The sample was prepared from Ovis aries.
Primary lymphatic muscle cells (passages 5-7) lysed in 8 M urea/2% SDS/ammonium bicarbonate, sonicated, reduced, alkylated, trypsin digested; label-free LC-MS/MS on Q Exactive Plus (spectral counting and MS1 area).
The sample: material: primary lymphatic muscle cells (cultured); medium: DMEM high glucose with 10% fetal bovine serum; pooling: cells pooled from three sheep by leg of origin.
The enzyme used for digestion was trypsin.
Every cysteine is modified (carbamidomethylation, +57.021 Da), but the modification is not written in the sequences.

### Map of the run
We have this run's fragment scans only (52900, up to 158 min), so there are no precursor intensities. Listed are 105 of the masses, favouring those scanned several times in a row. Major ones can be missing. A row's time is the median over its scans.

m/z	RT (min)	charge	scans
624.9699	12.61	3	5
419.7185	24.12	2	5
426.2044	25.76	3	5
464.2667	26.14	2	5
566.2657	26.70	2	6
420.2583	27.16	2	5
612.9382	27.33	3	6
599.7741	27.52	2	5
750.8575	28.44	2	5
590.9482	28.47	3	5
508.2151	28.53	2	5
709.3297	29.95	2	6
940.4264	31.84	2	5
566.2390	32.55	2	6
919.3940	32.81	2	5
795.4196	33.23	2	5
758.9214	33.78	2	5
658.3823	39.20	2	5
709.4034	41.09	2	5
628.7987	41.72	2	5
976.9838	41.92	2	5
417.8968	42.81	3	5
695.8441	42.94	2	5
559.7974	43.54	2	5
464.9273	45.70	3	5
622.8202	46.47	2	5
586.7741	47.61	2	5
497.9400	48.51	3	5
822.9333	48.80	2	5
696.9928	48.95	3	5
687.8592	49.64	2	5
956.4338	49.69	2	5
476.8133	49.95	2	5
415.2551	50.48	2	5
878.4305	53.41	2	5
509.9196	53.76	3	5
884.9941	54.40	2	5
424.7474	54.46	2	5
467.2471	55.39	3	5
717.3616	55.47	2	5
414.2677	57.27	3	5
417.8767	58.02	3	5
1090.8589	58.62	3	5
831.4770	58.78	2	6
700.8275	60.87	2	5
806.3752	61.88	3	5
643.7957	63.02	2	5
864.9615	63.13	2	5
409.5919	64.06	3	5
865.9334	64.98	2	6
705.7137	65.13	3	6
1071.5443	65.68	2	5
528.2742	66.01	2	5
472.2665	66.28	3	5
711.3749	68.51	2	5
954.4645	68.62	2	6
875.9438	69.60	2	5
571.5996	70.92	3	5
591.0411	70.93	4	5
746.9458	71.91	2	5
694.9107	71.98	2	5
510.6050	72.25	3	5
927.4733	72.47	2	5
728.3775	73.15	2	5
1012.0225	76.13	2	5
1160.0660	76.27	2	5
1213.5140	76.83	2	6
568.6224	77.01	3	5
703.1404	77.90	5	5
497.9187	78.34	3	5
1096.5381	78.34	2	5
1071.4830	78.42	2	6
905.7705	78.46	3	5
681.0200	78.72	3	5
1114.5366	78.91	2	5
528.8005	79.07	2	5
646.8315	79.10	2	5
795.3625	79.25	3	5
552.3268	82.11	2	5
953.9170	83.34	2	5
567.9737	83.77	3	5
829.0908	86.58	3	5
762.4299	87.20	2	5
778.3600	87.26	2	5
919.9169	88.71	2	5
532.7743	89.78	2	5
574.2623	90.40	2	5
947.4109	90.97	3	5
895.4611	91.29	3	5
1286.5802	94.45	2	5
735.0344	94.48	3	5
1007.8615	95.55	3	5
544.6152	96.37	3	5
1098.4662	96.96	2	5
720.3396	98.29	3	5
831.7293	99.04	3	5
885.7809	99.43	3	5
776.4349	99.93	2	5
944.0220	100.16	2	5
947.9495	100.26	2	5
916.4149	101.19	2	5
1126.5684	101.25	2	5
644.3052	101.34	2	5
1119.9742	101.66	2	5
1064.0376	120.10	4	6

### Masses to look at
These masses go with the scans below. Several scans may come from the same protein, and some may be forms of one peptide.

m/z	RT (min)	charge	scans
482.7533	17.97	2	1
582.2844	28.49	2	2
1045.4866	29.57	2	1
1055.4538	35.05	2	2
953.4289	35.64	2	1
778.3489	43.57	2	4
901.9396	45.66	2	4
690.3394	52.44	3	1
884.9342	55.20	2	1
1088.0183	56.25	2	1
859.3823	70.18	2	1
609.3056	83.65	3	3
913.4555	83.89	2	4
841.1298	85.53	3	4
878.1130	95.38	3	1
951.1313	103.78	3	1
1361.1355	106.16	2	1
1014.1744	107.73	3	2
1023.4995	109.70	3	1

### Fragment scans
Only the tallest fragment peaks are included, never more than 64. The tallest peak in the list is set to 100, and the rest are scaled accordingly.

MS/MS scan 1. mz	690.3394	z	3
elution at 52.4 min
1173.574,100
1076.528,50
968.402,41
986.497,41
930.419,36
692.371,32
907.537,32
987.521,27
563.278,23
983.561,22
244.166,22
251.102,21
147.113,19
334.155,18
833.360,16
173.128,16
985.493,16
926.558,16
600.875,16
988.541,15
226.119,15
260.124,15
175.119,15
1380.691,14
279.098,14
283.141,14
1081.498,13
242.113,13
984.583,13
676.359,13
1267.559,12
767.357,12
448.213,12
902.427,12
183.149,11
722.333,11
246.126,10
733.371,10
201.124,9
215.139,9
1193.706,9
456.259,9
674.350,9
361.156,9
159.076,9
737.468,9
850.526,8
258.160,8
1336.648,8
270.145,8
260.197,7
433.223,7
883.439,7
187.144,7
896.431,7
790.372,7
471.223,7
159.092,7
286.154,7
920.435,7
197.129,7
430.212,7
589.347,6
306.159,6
Possible sequences:
1. GDKFWVYPPEKGQ(deam)EYPK (highly likely, 95%)
From: Hemopexin (HPX, A0AC11BH07)
Fragment assignments:
147.113,y1 +K
244.166,y2 +P
722.333,y6
1076.528,y9 +PEK
1173.574,y10 +P
1336.648,y11 +Y
448.213,b4
733.371,b6 +WV
896.431,b7 +Y
674.350,b11^2
767.357,b13^2 +GQ(deam)
260.124,y4-17^2
283.141,b3-18
430.212,b4-18
433.223,int. FWV
159.092,imm W

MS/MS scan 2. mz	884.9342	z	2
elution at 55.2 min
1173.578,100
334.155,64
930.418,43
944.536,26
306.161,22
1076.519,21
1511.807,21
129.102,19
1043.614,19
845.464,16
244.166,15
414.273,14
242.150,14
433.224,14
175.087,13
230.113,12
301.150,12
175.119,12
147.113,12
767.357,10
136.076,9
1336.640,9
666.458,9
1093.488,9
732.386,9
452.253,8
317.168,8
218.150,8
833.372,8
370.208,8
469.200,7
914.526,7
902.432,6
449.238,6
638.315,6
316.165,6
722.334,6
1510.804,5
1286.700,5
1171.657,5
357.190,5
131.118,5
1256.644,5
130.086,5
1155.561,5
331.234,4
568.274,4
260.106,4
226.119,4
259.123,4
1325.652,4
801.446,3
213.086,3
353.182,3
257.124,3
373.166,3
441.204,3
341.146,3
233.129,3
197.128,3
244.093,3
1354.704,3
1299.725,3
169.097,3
Relative to scan 1, this peptide measures about 300.14 Da lighter. Recurring here: that scan's y1, y2, y6, y9, y10 and y11. Moved by the same mass: scan 1's b6 to 433.224 (b3 here).
Possible sequences:
1. FWVYPPEKGQ(deam)EYPK (highly likely, 95%)
From: Hemopexin (HPX, A0AC11BH07)
Fragment assignments:
147.113,y1 +K
244.166,y2 +P
722.334,y6
1076.519,y9 +PEK
1173.578,y10 +P
1336.640,y11 +Y
334.155,b2 +FW
433.224,b3 +V
129.102,y1-18
130.086,y1-17
1155.561,y10-18
306.161,a2
452.253,int. PPEK
638.315,int. PPEKGQ(deam)
136.076,imm Y

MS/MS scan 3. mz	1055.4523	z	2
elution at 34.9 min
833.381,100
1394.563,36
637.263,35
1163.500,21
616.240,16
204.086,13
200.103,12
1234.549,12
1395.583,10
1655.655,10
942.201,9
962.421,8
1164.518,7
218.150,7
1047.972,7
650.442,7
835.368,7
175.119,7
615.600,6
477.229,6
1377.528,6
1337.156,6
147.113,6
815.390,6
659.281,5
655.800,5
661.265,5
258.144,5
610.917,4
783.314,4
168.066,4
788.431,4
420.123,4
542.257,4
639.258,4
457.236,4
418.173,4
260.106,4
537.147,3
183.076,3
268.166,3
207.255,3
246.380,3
Possible sequences:
1. AQSGLCVCASNEPVCGSDAK (almost certain, 99%)
From: HtrA serine peptidase 1 (HTRA1, A0AC11CDZ2)
Fragment assignments:
147.113,y1 +K
218.150,y2 +A
477.229,y5 +GSD
637.263,y6 +C
833.381,y8 +PV
962.421,y9 +E
1163.500,y11 +SN
1394.563,y13 +CA
200.103,b2 +AQ
457.236,b5 +SGL
1377.528,y13-17
183.076,b2-17
258.144,int. SGL
260.106,int. CV
418.173,int. SGLC
616.240,int. PVCGSD

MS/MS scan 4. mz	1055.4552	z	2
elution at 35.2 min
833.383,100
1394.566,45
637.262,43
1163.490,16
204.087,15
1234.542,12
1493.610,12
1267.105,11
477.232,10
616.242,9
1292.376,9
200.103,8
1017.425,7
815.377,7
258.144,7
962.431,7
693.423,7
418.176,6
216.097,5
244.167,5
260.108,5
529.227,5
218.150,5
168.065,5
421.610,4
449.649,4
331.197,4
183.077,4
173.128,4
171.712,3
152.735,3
The same precursor as scan 3 and at about the same time. The peaks in common include scan 3's b2, y2, y5, y6, y8, y9, y11 and y13.
Possible sequences:
1. AQSGLCVCASNEPVCGSDAK (almost certain, 99%)
From: HtrA serine peptidase 1 (HTRA1, A0AC11CDZ2)
Fragment assignments:
218.150,y2 +AK
477.232,y5 +GSD
637.262,y6 +C
833.383,y8 +PV
962.431,y9 +E
1163.490,y11 +SN
1234.542,y12 +A
1394.566,y13 +C
200.103,b2 +AQ
815.377,y8-18
183.077,b2-17
1017.425,b10-17
216.097,int. QS
258.144,int. SGL
260.108,int. CV
418.176,int. SGLC
616.242,int. PVCGSD

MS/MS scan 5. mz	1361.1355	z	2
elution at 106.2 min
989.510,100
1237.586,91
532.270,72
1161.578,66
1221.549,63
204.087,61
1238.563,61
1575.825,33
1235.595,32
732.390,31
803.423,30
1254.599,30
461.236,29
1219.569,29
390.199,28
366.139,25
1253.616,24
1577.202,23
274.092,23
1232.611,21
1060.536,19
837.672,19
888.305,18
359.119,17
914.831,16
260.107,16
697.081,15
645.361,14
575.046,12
Possible sequences:
1. MQDQDEDATLTQLATAWASLAAGGEK (highly likely, 90%)
From: Coatomer subunit epsilon (JEQ12_016047, A0A836A2M8)
Fragment assignments:
390.199,y4
461.236,y5 +A
532.270,y6 +A
645.361,y7 +L
732.390,y8 +S
803.423,y9 +A
989.510,y10 +W
1060.536,y11 +A
1161.578,y12 +T
1232.611,y13 +A
260.107,b2 +MQ
359.119,int. DQD

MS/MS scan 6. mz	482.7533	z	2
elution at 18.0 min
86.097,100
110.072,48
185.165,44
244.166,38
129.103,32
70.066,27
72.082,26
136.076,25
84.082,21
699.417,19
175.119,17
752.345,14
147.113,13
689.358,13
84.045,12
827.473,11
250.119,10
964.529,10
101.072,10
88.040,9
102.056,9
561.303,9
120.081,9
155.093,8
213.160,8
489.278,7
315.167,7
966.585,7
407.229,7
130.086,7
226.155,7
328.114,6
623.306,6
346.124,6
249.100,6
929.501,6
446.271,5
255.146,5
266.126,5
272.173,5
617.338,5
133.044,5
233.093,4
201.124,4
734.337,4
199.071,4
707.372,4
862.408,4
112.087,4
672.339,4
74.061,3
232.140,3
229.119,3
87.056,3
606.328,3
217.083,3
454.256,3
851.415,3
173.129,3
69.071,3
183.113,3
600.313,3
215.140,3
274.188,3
Possible sequences:
1. IVESEYPK (almost certain, 99%)
From: Matrix metallopeptidase 14 (MMP14, A0AC11DS33)
Fragment assignments:
147.113,y1 +K
244.166,y2 +P
407.229,y3 +Y
623.306,y5 +SE
752.345,y6 +E
851.415,y7 +V
213.160,b2 +IV
129.103,y1-18
130.086,y1-17
226.155,y2-18
734.337,y6-18
185.165,a2
199.071,int. ES-18
201.124,int. VE-28
217.083,int. ES
229.119,int. VE
328.114,int. ESE-18
346.124,int. ESE
70.066,imm P
72.082,imm V
84.045,imm E-18
84.082,imm K-17
86.097,imm L/I
102.056,imm E
136.076,imm Y

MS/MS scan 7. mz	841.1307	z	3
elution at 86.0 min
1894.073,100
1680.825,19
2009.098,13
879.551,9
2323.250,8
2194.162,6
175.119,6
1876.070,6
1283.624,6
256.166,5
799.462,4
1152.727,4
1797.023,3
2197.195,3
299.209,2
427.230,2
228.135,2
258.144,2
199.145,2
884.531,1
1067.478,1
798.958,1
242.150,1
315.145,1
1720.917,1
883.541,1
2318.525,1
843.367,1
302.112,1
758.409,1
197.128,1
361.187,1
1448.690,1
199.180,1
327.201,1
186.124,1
Possible sequences:
1. VVGAWDPTVSVEEIRPQVTALVR (highly likely, 90%)
From: Glutathione peroxidase (JEQ12_000335, A0A6P7E783)
Fragment assignments:
175.119,y1 +R
883.541,y8
1152.727,y10 +IR
798.958,y14^2
1797.023,y16 +TV
1894.073,y17 +P
2009.098,y18 +D
2323.250,y21 +GAW
199.145,b2 +VV
256.166,b3 +G
327.201,b4 +A
1876.070,y17-18
299.209,a4
228.135,int. QV
302.112,int. WD
315.145,int. GAW

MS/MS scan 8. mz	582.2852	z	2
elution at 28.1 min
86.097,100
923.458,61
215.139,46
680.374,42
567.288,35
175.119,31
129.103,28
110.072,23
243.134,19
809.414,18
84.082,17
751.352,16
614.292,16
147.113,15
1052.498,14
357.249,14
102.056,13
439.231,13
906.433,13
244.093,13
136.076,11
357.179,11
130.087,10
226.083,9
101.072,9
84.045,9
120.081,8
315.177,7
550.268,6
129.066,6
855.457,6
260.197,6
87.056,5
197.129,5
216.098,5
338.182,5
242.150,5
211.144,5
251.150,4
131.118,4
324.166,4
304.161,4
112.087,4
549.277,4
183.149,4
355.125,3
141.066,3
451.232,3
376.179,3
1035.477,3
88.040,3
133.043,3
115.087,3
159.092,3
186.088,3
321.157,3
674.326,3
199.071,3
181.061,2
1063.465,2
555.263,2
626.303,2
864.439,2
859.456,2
Possible sequences:
1. AGGNLHYFER (almost certain, 99%)
From: procollagen-proline 4-dioxygenase (LOC101123553, A0A6P3ECP2)
Fragment assignments:
175.119,y1 +R
304.161,y2 +E
451.232,y3 +F
614.292,y4 +Y
751.352,y5 +H
376.179,y5^2
864.439,y6 +L
129.066,b2 +AG
186.088,b3 +G
550.268,b6 +NLH
357.179,b7^2 +Y
101.072,a2
84.045,imm E-18
86.097,imm L/I
87.056,imm N
102.056,imm E
110.072,imm H
112.087,imm R-17
120.081,imm F
136.076,imm Y

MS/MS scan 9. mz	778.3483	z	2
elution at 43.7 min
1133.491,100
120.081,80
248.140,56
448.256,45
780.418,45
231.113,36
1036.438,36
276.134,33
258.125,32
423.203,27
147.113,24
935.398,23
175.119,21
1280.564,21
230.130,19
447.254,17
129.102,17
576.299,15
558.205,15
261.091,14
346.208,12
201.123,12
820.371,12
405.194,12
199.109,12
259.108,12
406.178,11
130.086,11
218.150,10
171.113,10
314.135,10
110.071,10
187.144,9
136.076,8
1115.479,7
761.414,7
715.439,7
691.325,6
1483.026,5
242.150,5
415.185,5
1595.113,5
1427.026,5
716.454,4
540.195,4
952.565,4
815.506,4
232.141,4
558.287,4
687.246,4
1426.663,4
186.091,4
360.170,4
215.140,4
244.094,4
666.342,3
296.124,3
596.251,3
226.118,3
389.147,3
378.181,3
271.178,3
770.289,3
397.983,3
Possible sequences:
1. QFFPTDEDETGAAK (almost certain, 99%)
From: procollagen-proline 4-dioxygenase (LOC101123553, A0A6P3ECP2)
Fragment assignments:
147.113,y1 +K
218.150,y2 +A
346.208,y4 +GA
447.254,y5 +T
576.299,y6 +E
691.325,y7 +D
820.371,y8 +E
935.398,y9 +D
1036.438,y10 +T
1133.491,y11 +P
1280.564,y12 +F
276.134,b2 +QF
423.203,b3 +F
129.102,y1-18
130.086,y1-17
201.123,y2-17
271.178,y3-18
558.287,y6-18
1115.479,y11-18
258.125,b2-18
259.108,b2-17
405.194,b3-18
406.178,b3-17
248.140,a2
171.113,int. PT-28
199.109,int. PT
296.124,int. PTD-18
314.135,int. PTD
558.205,int. PTDED
687.246,int. PTDEDE
120.081,imm F

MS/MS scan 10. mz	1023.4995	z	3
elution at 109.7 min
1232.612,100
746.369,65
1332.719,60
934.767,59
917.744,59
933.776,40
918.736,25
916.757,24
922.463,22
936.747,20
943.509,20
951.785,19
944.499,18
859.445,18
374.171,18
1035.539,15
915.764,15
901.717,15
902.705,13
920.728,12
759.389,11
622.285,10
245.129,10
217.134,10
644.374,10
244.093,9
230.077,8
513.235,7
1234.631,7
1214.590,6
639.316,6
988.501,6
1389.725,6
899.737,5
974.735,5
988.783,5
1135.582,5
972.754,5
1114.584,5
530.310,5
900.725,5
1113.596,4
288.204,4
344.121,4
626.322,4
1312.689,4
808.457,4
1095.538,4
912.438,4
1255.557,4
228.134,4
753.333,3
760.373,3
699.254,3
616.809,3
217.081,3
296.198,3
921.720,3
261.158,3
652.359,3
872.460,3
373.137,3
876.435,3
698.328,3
Possible sequences:
1. DNNPVVMLENELM(ox)YGVPFELPSEAQSK with an M+2 precursor (more likely than not, 80%)
2. DNNPVVM(ox)LENELMYGVPFELPSEAQSK with an M+2 precursor (less likely, 5%)
3. another sequence or form (less likely, 15%)
The site of the modification is ambiguous.
From: Pyruvate dehydrogenase E1 subunit beta (PDHB, A0AC11CP19)
Fragment assignments, taking the likeliest candidate:
746.369,y7
859.445,y8 +L
988.501,y9 +E
1135.582,y10 +F
1232.612,y11 +P
616.809,y11^2
1214.590,y21^2
230.077,b2 +DN
344.121,b3 +N
639.316,b6 +PVV
1255.557,b11
622.285,b6-17
753.333,b7-17
296.198,int. PVV
373.137,int. ENE
374.171,int. PFE
513.235,int. PSEAQ

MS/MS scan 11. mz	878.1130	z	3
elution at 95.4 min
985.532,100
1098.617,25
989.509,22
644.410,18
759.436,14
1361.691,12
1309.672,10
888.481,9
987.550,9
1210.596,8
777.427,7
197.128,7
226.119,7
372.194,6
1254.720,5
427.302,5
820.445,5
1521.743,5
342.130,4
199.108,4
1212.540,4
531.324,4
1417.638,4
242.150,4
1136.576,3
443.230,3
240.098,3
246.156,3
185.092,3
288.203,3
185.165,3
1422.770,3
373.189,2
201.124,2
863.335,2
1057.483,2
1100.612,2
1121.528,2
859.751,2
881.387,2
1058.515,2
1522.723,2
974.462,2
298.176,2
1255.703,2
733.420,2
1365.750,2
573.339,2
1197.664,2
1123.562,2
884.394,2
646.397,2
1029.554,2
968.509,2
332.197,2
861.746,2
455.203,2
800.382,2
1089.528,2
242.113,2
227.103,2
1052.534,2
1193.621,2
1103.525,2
Possible sequences:
1. QLFALSCTAEEQGVLPEDLSGVIR (almost certain, 99%)
From: G protein subunit alpha i2 (GNAI2, A0AC11BRM8)
Fragment assignments:
288.203,y2 +IR
531.324,y5 +SGV
644.410,y6 +L
759.436,y7 +D
888.481,y8 +E
985.532,y9 +P
1098.617,y10 +L
1254.720,y12 +GV
242.150,b2 +QL
573.339,b5 +FAL
1121.528,b10
968.509,y9-17
1365.750,y13-17
372.194,b3-17
443.230,b4-17
1103.525,b10-18
1417.638,b13-18
199.108,int. PE-28
201.124,int. LS
227.103,int. PE
332.197,int. LFA
342.130,int. PED

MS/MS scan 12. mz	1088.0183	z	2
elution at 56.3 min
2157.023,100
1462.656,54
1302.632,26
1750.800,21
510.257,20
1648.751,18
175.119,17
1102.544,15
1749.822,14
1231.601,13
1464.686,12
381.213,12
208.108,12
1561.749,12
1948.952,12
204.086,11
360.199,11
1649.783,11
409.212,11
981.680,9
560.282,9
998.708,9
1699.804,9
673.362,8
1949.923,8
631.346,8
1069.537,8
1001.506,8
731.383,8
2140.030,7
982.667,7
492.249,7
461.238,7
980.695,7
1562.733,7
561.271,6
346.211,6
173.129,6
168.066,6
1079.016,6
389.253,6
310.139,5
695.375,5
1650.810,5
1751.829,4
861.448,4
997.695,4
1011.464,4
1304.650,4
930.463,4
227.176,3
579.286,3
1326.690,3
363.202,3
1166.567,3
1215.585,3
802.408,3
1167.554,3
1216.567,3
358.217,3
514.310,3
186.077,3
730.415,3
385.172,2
Possible sequences:
1. QPTVTSVCAETAQELAEGQR (almost certain, 99%)
From: PDZ and LIM domain 5 (PDLIM5, A0AC11C751)
Fragment assignments:
175.119,y1 +R
360.199,y3 +GQ
560.282,y5 +AE
673.362,y6 +L
802.408,y7 +E
930.463,y8 +Q
1001.506,y9 +A
1102.544,y10 +T
1231.601,y11 +E
1302.632,y12 +A
1462.656,y13 +C
1561.749,y14 +V
1648.751,y15 +S
1749.822,y16 +T
1949.923,y18 +TV
208.108,b2-18
310.139,b3-17
409.212,b4-17
510.257,b5-17
695.375,b7-18
1079.016,precursor-18^2

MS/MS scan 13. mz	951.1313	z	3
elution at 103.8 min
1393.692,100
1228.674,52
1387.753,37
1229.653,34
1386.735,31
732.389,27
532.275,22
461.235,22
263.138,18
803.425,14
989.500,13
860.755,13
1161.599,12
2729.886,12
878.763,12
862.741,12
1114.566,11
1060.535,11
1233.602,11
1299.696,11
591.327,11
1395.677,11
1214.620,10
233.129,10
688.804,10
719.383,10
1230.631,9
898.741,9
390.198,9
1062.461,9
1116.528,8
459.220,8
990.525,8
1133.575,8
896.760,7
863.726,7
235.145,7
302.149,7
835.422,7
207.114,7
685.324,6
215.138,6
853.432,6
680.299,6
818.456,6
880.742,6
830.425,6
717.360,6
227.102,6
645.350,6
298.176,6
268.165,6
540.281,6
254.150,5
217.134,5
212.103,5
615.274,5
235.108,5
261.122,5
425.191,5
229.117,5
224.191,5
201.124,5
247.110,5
Possible sequences:
1. KMQDQDEDATLTQLATAWASLAAGGEK with an M+2 precursor (highly likely, 90%)
From: Coatomer subunit epsilon (JEQ12_016047, A0A836A2M8)
Fragment assignments:
390.198,y4
461.235,y5 +A
532.275,y6 +A
645.350,y7 +L
732.389,y8 +S
803.425,y9 +A
989.500,y10 +W
1060.535,y11 +A
1161.599,y12 +T
688.804,b12^2
1214.620,y13-18
680.299,b12-17^2

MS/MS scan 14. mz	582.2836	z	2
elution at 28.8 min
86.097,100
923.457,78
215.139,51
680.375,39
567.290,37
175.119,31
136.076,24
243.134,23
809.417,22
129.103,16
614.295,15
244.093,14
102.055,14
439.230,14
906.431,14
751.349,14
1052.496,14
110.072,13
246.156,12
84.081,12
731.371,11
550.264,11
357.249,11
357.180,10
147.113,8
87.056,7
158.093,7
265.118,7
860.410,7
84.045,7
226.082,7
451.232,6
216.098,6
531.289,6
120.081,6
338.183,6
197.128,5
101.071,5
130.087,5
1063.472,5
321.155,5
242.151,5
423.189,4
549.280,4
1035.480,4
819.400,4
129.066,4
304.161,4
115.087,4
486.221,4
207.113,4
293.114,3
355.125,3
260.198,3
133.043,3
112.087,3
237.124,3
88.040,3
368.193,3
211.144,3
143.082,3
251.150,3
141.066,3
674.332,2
Same precursor as scan 8. Shared peaks include that scan's b2, b6, y1, y2, y3, y4 and y5.
Possible sequences:
1. AGGNLHYFER (almost certain, 99%)
From: procollagen-proline 4-dioxygenase (LOC101123553, A0A6P3ECP2)
Fragment assignments:
175.119,y1 +R
304.161,y2 +E
451.232,y3 +F
614.295,y4 +Y
751.349,y5 +H
129.066,b2 +AG
550.264,b6
860.410,b8 +YF
486.221,b9-18^2
101.071,a2
158.093,a3
84.045,imm E-18
86.097,imm L/I
87.056,imm N
102.055,imm E
110.072,imm H
112.087,imm R-17
120.081,imm F
136.076,imm Y

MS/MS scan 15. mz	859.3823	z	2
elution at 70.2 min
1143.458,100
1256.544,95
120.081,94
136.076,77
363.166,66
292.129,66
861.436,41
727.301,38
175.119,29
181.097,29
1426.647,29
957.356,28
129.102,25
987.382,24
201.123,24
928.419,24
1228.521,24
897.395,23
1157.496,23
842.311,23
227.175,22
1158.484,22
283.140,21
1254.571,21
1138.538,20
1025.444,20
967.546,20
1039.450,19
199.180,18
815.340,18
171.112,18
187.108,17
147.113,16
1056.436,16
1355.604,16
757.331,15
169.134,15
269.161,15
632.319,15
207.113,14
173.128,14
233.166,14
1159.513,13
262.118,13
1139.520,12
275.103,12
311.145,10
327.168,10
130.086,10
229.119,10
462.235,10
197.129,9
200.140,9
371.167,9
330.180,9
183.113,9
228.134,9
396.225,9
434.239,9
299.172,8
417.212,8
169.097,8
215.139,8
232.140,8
Possible sequences:
1. YQAVLSVDDCFGMGR (highly likely, 90%)
From: procollagen-proline 4-dioxygenase (LOC101123553, A0A6P3ECP2)
Fragment assignments:
175.119,y1 +R
232.140,y2 +G
727.301,y6
957.356,y8 +DD
1143.458,y10 +SV
1256.544,y11 +L
1426.647,y13 +AV
292.129,b2 +YQ
363.166,b3 +A
462.235,b4 +V
1355.604,b12
275.103,b2-17
434.239,a4
169.097,int. SV-18
171.112,int. AV
173.128,int. LS-28
183.113,int. LS-18
187.108,int. SV
201.123,int. LS
299.172,int. QAV
120.081,imm F
136.076,imm Y

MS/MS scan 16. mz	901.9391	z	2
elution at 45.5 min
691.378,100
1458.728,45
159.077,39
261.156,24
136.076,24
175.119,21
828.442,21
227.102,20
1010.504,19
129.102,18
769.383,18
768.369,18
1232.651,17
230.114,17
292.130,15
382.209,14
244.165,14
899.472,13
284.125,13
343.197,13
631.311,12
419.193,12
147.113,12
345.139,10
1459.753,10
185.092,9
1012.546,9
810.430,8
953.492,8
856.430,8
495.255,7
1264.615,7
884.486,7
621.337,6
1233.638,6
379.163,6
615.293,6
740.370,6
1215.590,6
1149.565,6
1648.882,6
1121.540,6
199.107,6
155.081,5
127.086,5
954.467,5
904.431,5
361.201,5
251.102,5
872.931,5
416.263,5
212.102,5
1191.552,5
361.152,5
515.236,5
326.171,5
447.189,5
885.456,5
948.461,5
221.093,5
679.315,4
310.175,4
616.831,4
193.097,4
Possible sequences:
1. SAADPEGYLAHPVNAYK (almost certain, 99%)
From: procollagen-proline 4-dioxygenase (LOC101123553, A0A6P3ECP2)
Fragment assignments:
147.113,y1 +K
310.175,y2 +Y
495.255,y4 +NA
691.378,y6 +PV
828.442,y7 +H
899.472,y8 +A
1012.546,y9 +L
1232.651,y11 +GY
616.831,y11^2
1458.728,y13 +PE
159.077,b2 +SA
230.114,b3 +A
345.139,b4 +D
129.102,y1-18
212.102,b3-18
1191.552,b12-18
193.097,int. GY-28
199.107,int. PE-28
221.093,int. GY
227.102,int. PE
284.125,int. ADP
382.209,int. PVNA
447.189,int. PEGY
631.311,int. PEGYLA
136.076,imm Y

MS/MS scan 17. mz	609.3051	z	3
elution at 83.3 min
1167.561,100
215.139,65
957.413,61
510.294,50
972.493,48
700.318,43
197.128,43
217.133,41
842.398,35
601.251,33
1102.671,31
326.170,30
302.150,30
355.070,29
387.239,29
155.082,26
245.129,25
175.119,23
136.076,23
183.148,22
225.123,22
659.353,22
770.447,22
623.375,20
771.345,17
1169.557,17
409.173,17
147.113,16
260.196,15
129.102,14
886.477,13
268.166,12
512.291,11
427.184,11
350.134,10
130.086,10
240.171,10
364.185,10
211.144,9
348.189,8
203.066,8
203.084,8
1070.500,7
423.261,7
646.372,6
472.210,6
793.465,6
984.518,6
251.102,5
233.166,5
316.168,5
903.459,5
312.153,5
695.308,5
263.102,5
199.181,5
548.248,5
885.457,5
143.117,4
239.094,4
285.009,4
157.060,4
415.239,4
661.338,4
Possible sequences:
1. FPGIPFPLDAAVECHR (almost certain, 99%)
From: Hemopexin (HPX, A0AC11BH07)
Fragment assignments:
175.119,y1 +R
472.210,y3 +CH
601.251,y4 +E
700.318,y5 +V
771.345,y6 +A
842.398,y7 +A
957.413,y8 +D
1070.500,y9 +L
1167.561,y10 +P
245.129,b2 +FP
302.150,b3 +G
415.239,b4 +I
512.291,b5 +P
659.353,b6 +F
984.518,b9 +PLD
217.133,a2
387.239,a4
268.166,int. PGI
326.170,int. PLD
Probable second peptide in the scan: ELSDFISYLK, 2+, precursor 607.82. Ions: y1 147.113, y2 260.196, y3 423.261, y4 510.294, y5 623.375, y6 770.447

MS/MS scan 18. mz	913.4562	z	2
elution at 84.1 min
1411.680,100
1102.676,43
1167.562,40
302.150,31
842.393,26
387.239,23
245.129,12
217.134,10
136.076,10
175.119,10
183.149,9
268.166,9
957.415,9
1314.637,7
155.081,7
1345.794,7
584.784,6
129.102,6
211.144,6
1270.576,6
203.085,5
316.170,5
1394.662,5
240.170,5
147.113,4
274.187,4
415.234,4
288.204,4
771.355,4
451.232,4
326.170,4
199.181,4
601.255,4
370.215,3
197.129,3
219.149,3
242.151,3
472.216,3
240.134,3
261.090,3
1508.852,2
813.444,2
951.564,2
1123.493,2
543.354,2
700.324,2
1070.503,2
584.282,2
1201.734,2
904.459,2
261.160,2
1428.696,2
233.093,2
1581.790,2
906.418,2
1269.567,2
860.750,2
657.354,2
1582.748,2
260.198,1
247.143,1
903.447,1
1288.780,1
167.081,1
Same neutral mass as scan 17, at another charge. Recurring here: scan 17's y3, y4, y5, y6, y7, y8, y9 and y10.
Possible sequences:
1. FPGIPFPLDAAVECHR (almost certain, 99%)
From: Hemopexin (HPX, A0AC11BH07)
Fragment assignments:
175.119,y1 +R
472.216,y3 +CH
601.255,y4 +E
700.324,y5 +V
771.355,y6 +A
842.393,y7 +A
957.415,y8 +D
1070.503,y9 +L
1167.562,y10 +P
584.282,y10^2
1314.637,y11 +F
1411.680,y12 +P
1581.790,y14 +GI
245.129,b2 +FP
302.150,b3 +G
415.234,b4 +I
1394.662,y12-17
217.134,a2
387.239,a4
904.459,precursor-18^2
155.081,int. PG
183.149,int. IP-28
211.144,int. IP
242.151,int. AAV
268.166,int. PGI
326.170,int. PLD
Probable second peptide in the scan: MALYGSVPVLLAHSPLR, 2+, precursor 912.52. Ions: b2 203.085, y2 288.204, b3 316.170, y10 1102.676, y12 1288.780, y13 1345.794, y14 1508.852

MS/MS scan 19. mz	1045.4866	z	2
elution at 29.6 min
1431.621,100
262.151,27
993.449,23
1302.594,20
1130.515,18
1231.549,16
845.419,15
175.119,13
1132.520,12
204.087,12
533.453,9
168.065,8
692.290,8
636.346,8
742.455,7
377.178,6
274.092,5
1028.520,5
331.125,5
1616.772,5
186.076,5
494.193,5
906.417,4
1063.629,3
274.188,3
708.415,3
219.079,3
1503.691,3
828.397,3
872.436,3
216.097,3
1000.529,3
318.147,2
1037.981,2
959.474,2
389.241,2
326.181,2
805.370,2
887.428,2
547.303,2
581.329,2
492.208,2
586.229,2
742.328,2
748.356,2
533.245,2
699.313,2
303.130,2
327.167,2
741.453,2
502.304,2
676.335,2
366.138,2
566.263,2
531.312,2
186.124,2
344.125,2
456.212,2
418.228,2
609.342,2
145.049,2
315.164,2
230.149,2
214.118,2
Possible sequences:
1. VSASENSLATHSTLAEDDSR (almost certain, 99%)
From: LIM zinc-binding domain-containing protein (JEQ12_014392, A0A836ACY3)
Fragment assignments:
175.119,y1 +R
262.151,y2 +S
377.178,y3 +D
492.208,y4 +D
692.290,y6 +AE
805.370,y7 +L
906.417,y8 +T
993.449,y9 +S
1130.515,y10 +H
1231.549,y11 +T
1302.594,y12 +A
1616.772,y15 +NSL
327.167,b4-18
456.212,b5-18
230.149,a3
315.164,int. NSL
331.125,int. SEN

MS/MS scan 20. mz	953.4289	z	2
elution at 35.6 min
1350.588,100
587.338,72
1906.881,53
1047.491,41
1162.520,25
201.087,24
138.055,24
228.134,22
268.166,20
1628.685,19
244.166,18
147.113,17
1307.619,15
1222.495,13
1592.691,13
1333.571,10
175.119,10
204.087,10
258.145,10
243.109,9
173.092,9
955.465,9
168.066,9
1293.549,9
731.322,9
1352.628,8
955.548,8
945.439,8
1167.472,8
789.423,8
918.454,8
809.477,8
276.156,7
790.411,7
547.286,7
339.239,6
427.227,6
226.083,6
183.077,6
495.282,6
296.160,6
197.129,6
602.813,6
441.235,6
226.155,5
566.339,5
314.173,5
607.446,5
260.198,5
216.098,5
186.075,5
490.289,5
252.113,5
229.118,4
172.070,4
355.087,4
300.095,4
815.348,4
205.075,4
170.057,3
Possible sequences:
1. EAINQGMDEELERDEK (almost certain, 99%)
From: Pyruvate dehydrogenase E1 subunit beta (PDHB, A0AC11CP19)
Fragment assignments:
147.113,y1 +K
276.156,y2 +E
547.286,y4 +RD
789.423,y6 +LE
918.454,y7 +E
1047.491,y8 +E
1162.520,y9 +D
1293.549,y10 +M
1350.588,y11 +G
1592.691,y13 +NQ
201.087,b2 +EA
314.173,b3 +I
258.145,y2-18
1333.571,y11-17
731.322,y12-17^2
183.077,b2-18
296.160,b3-18
173.092,a2
228.134,int. IN
243.109,int. NQ
427.227,int. AINQ

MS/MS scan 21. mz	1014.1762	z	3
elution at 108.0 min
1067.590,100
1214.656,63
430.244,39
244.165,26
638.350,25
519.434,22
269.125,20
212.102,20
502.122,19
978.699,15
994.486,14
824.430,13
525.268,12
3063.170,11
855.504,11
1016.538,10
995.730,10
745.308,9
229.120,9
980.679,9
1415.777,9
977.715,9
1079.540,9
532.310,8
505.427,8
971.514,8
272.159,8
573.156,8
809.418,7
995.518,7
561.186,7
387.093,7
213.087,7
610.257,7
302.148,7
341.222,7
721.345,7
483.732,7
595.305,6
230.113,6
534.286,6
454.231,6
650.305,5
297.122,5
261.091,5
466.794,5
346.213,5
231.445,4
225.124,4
Possible sequences:
1. VATFLNYMSDVEAGGATVFPDLGAAIWPK (highly likely, 90%)
From: procollagen-proline 4-dioxygenase (LOC101123553, A0A6P3ECP2)
Fragment assignments:
244.165,y2 +PK
430.244,y3 +W
855.504,y8
1067.590,y10 +PD
1214.656,y11 +F
272.159,b3 +VAT
532.310,b5 +FL
809.418,b7 +NY
212.102,int. GAT-18
213.087,int. PD
229.120,int. VE
230.113,int. GAT
454.231,int. PDLGA
525.268,int. PDLGAA

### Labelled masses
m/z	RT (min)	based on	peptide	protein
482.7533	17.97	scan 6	IVESEYPK	MMP14
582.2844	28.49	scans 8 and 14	AGGNLHYFER	procollagen-proline 4-dioxygenase (A0A6P3ECP2)
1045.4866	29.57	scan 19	VSASENSLATHSTLAEDDSR	LIM zinc-binding domain-containing protein (A0A836ACY3)
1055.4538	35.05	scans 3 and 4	AQSGLCVCASNEPVCGSDAK	HTRA1
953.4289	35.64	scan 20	EAINQGMDEELERDEK	PDHB
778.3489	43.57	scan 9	QFFPTDEDETGAAK	procollagen-proline 4-dioxygenase (A0A6P3ECP2)
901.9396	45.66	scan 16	SAADPEGYLAHPVNAYK	procollagen-proline 4-dioxygenase (A0A6P3ECP2)
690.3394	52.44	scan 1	GDKFWVYPPEKGQ(deam)EYPK	HPX
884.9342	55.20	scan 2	FWVYPPEKGQ(deam)EYPK	HPX
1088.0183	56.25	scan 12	QPTVTSVCAETAQELAEGQR	PDLIM5
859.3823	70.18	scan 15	YQAVLSVDDCFGMGR	procollagen-proline 4-dioxygenase (A0A6P3ECP2)
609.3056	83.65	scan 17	FPGIPFPLDAAVECHR	HPX
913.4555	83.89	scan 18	FPGIPFPLDAAVECHR	HPX
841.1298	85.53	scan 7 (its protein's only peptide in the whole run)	VVGAWDPTVSVEEIRPQVTALVR	Glutathione peroxidase (A0A6P7E783) (rests on one peptide)
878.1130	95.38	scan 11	QLFALSCTAEEQGVLPEDLSGVIR	GNAI2
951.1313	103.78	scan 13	KMQDQDEDATLTQLATAWASLAAGGEK with an M+2 precursor	Coatomer subunit epsilon (A0A836A2M8)
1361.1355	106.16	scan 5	MQDQDEDATLTQLATAWASLAAGGEK	Coatomer subunit epsilon (A0A836A2M8)
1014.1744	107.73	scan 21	VATFLNYMSDVEAGGATVFPDLGAAIWPK	procollagen-proline 4-dioxygenase (A0A6P3ECP2)
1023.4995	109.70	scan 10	DNNPVVMLENELM(ox)YGVPFELPSEAQSK with an M+2 precursor (site uncertain)	PDHB

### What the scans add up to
- Scans 1, 2, 17 and 18: 3 peptides of Hemopexin (HPX, A0AC11BH07). These scans cover residues 115-131 and 137-152 of its 459 residues.
- Scans 5 and 13: 2 peptides of Coatomer subunit epsilon (JEQ12_016047, A0A836A2M8). These scans cover residues 171-197 of its 308 residues.
- Scans 8, 9, 14, 15, 16 and 21: 5 peptides of procollagen-proline 4-dioxygenase (LOC101123553, A0A6P3ECP2). These scans cover residues 72-88, 121-134, 160-174, 243-252 and 451-479 of its 535 residues.
- Scans 10 and 20: 2 peptides of Pyruvate dehydrogenase E1 subunit beta (PDHB, A0AC11CP19). These scans cover residues 37-52 and 193-219 of its 359 residues.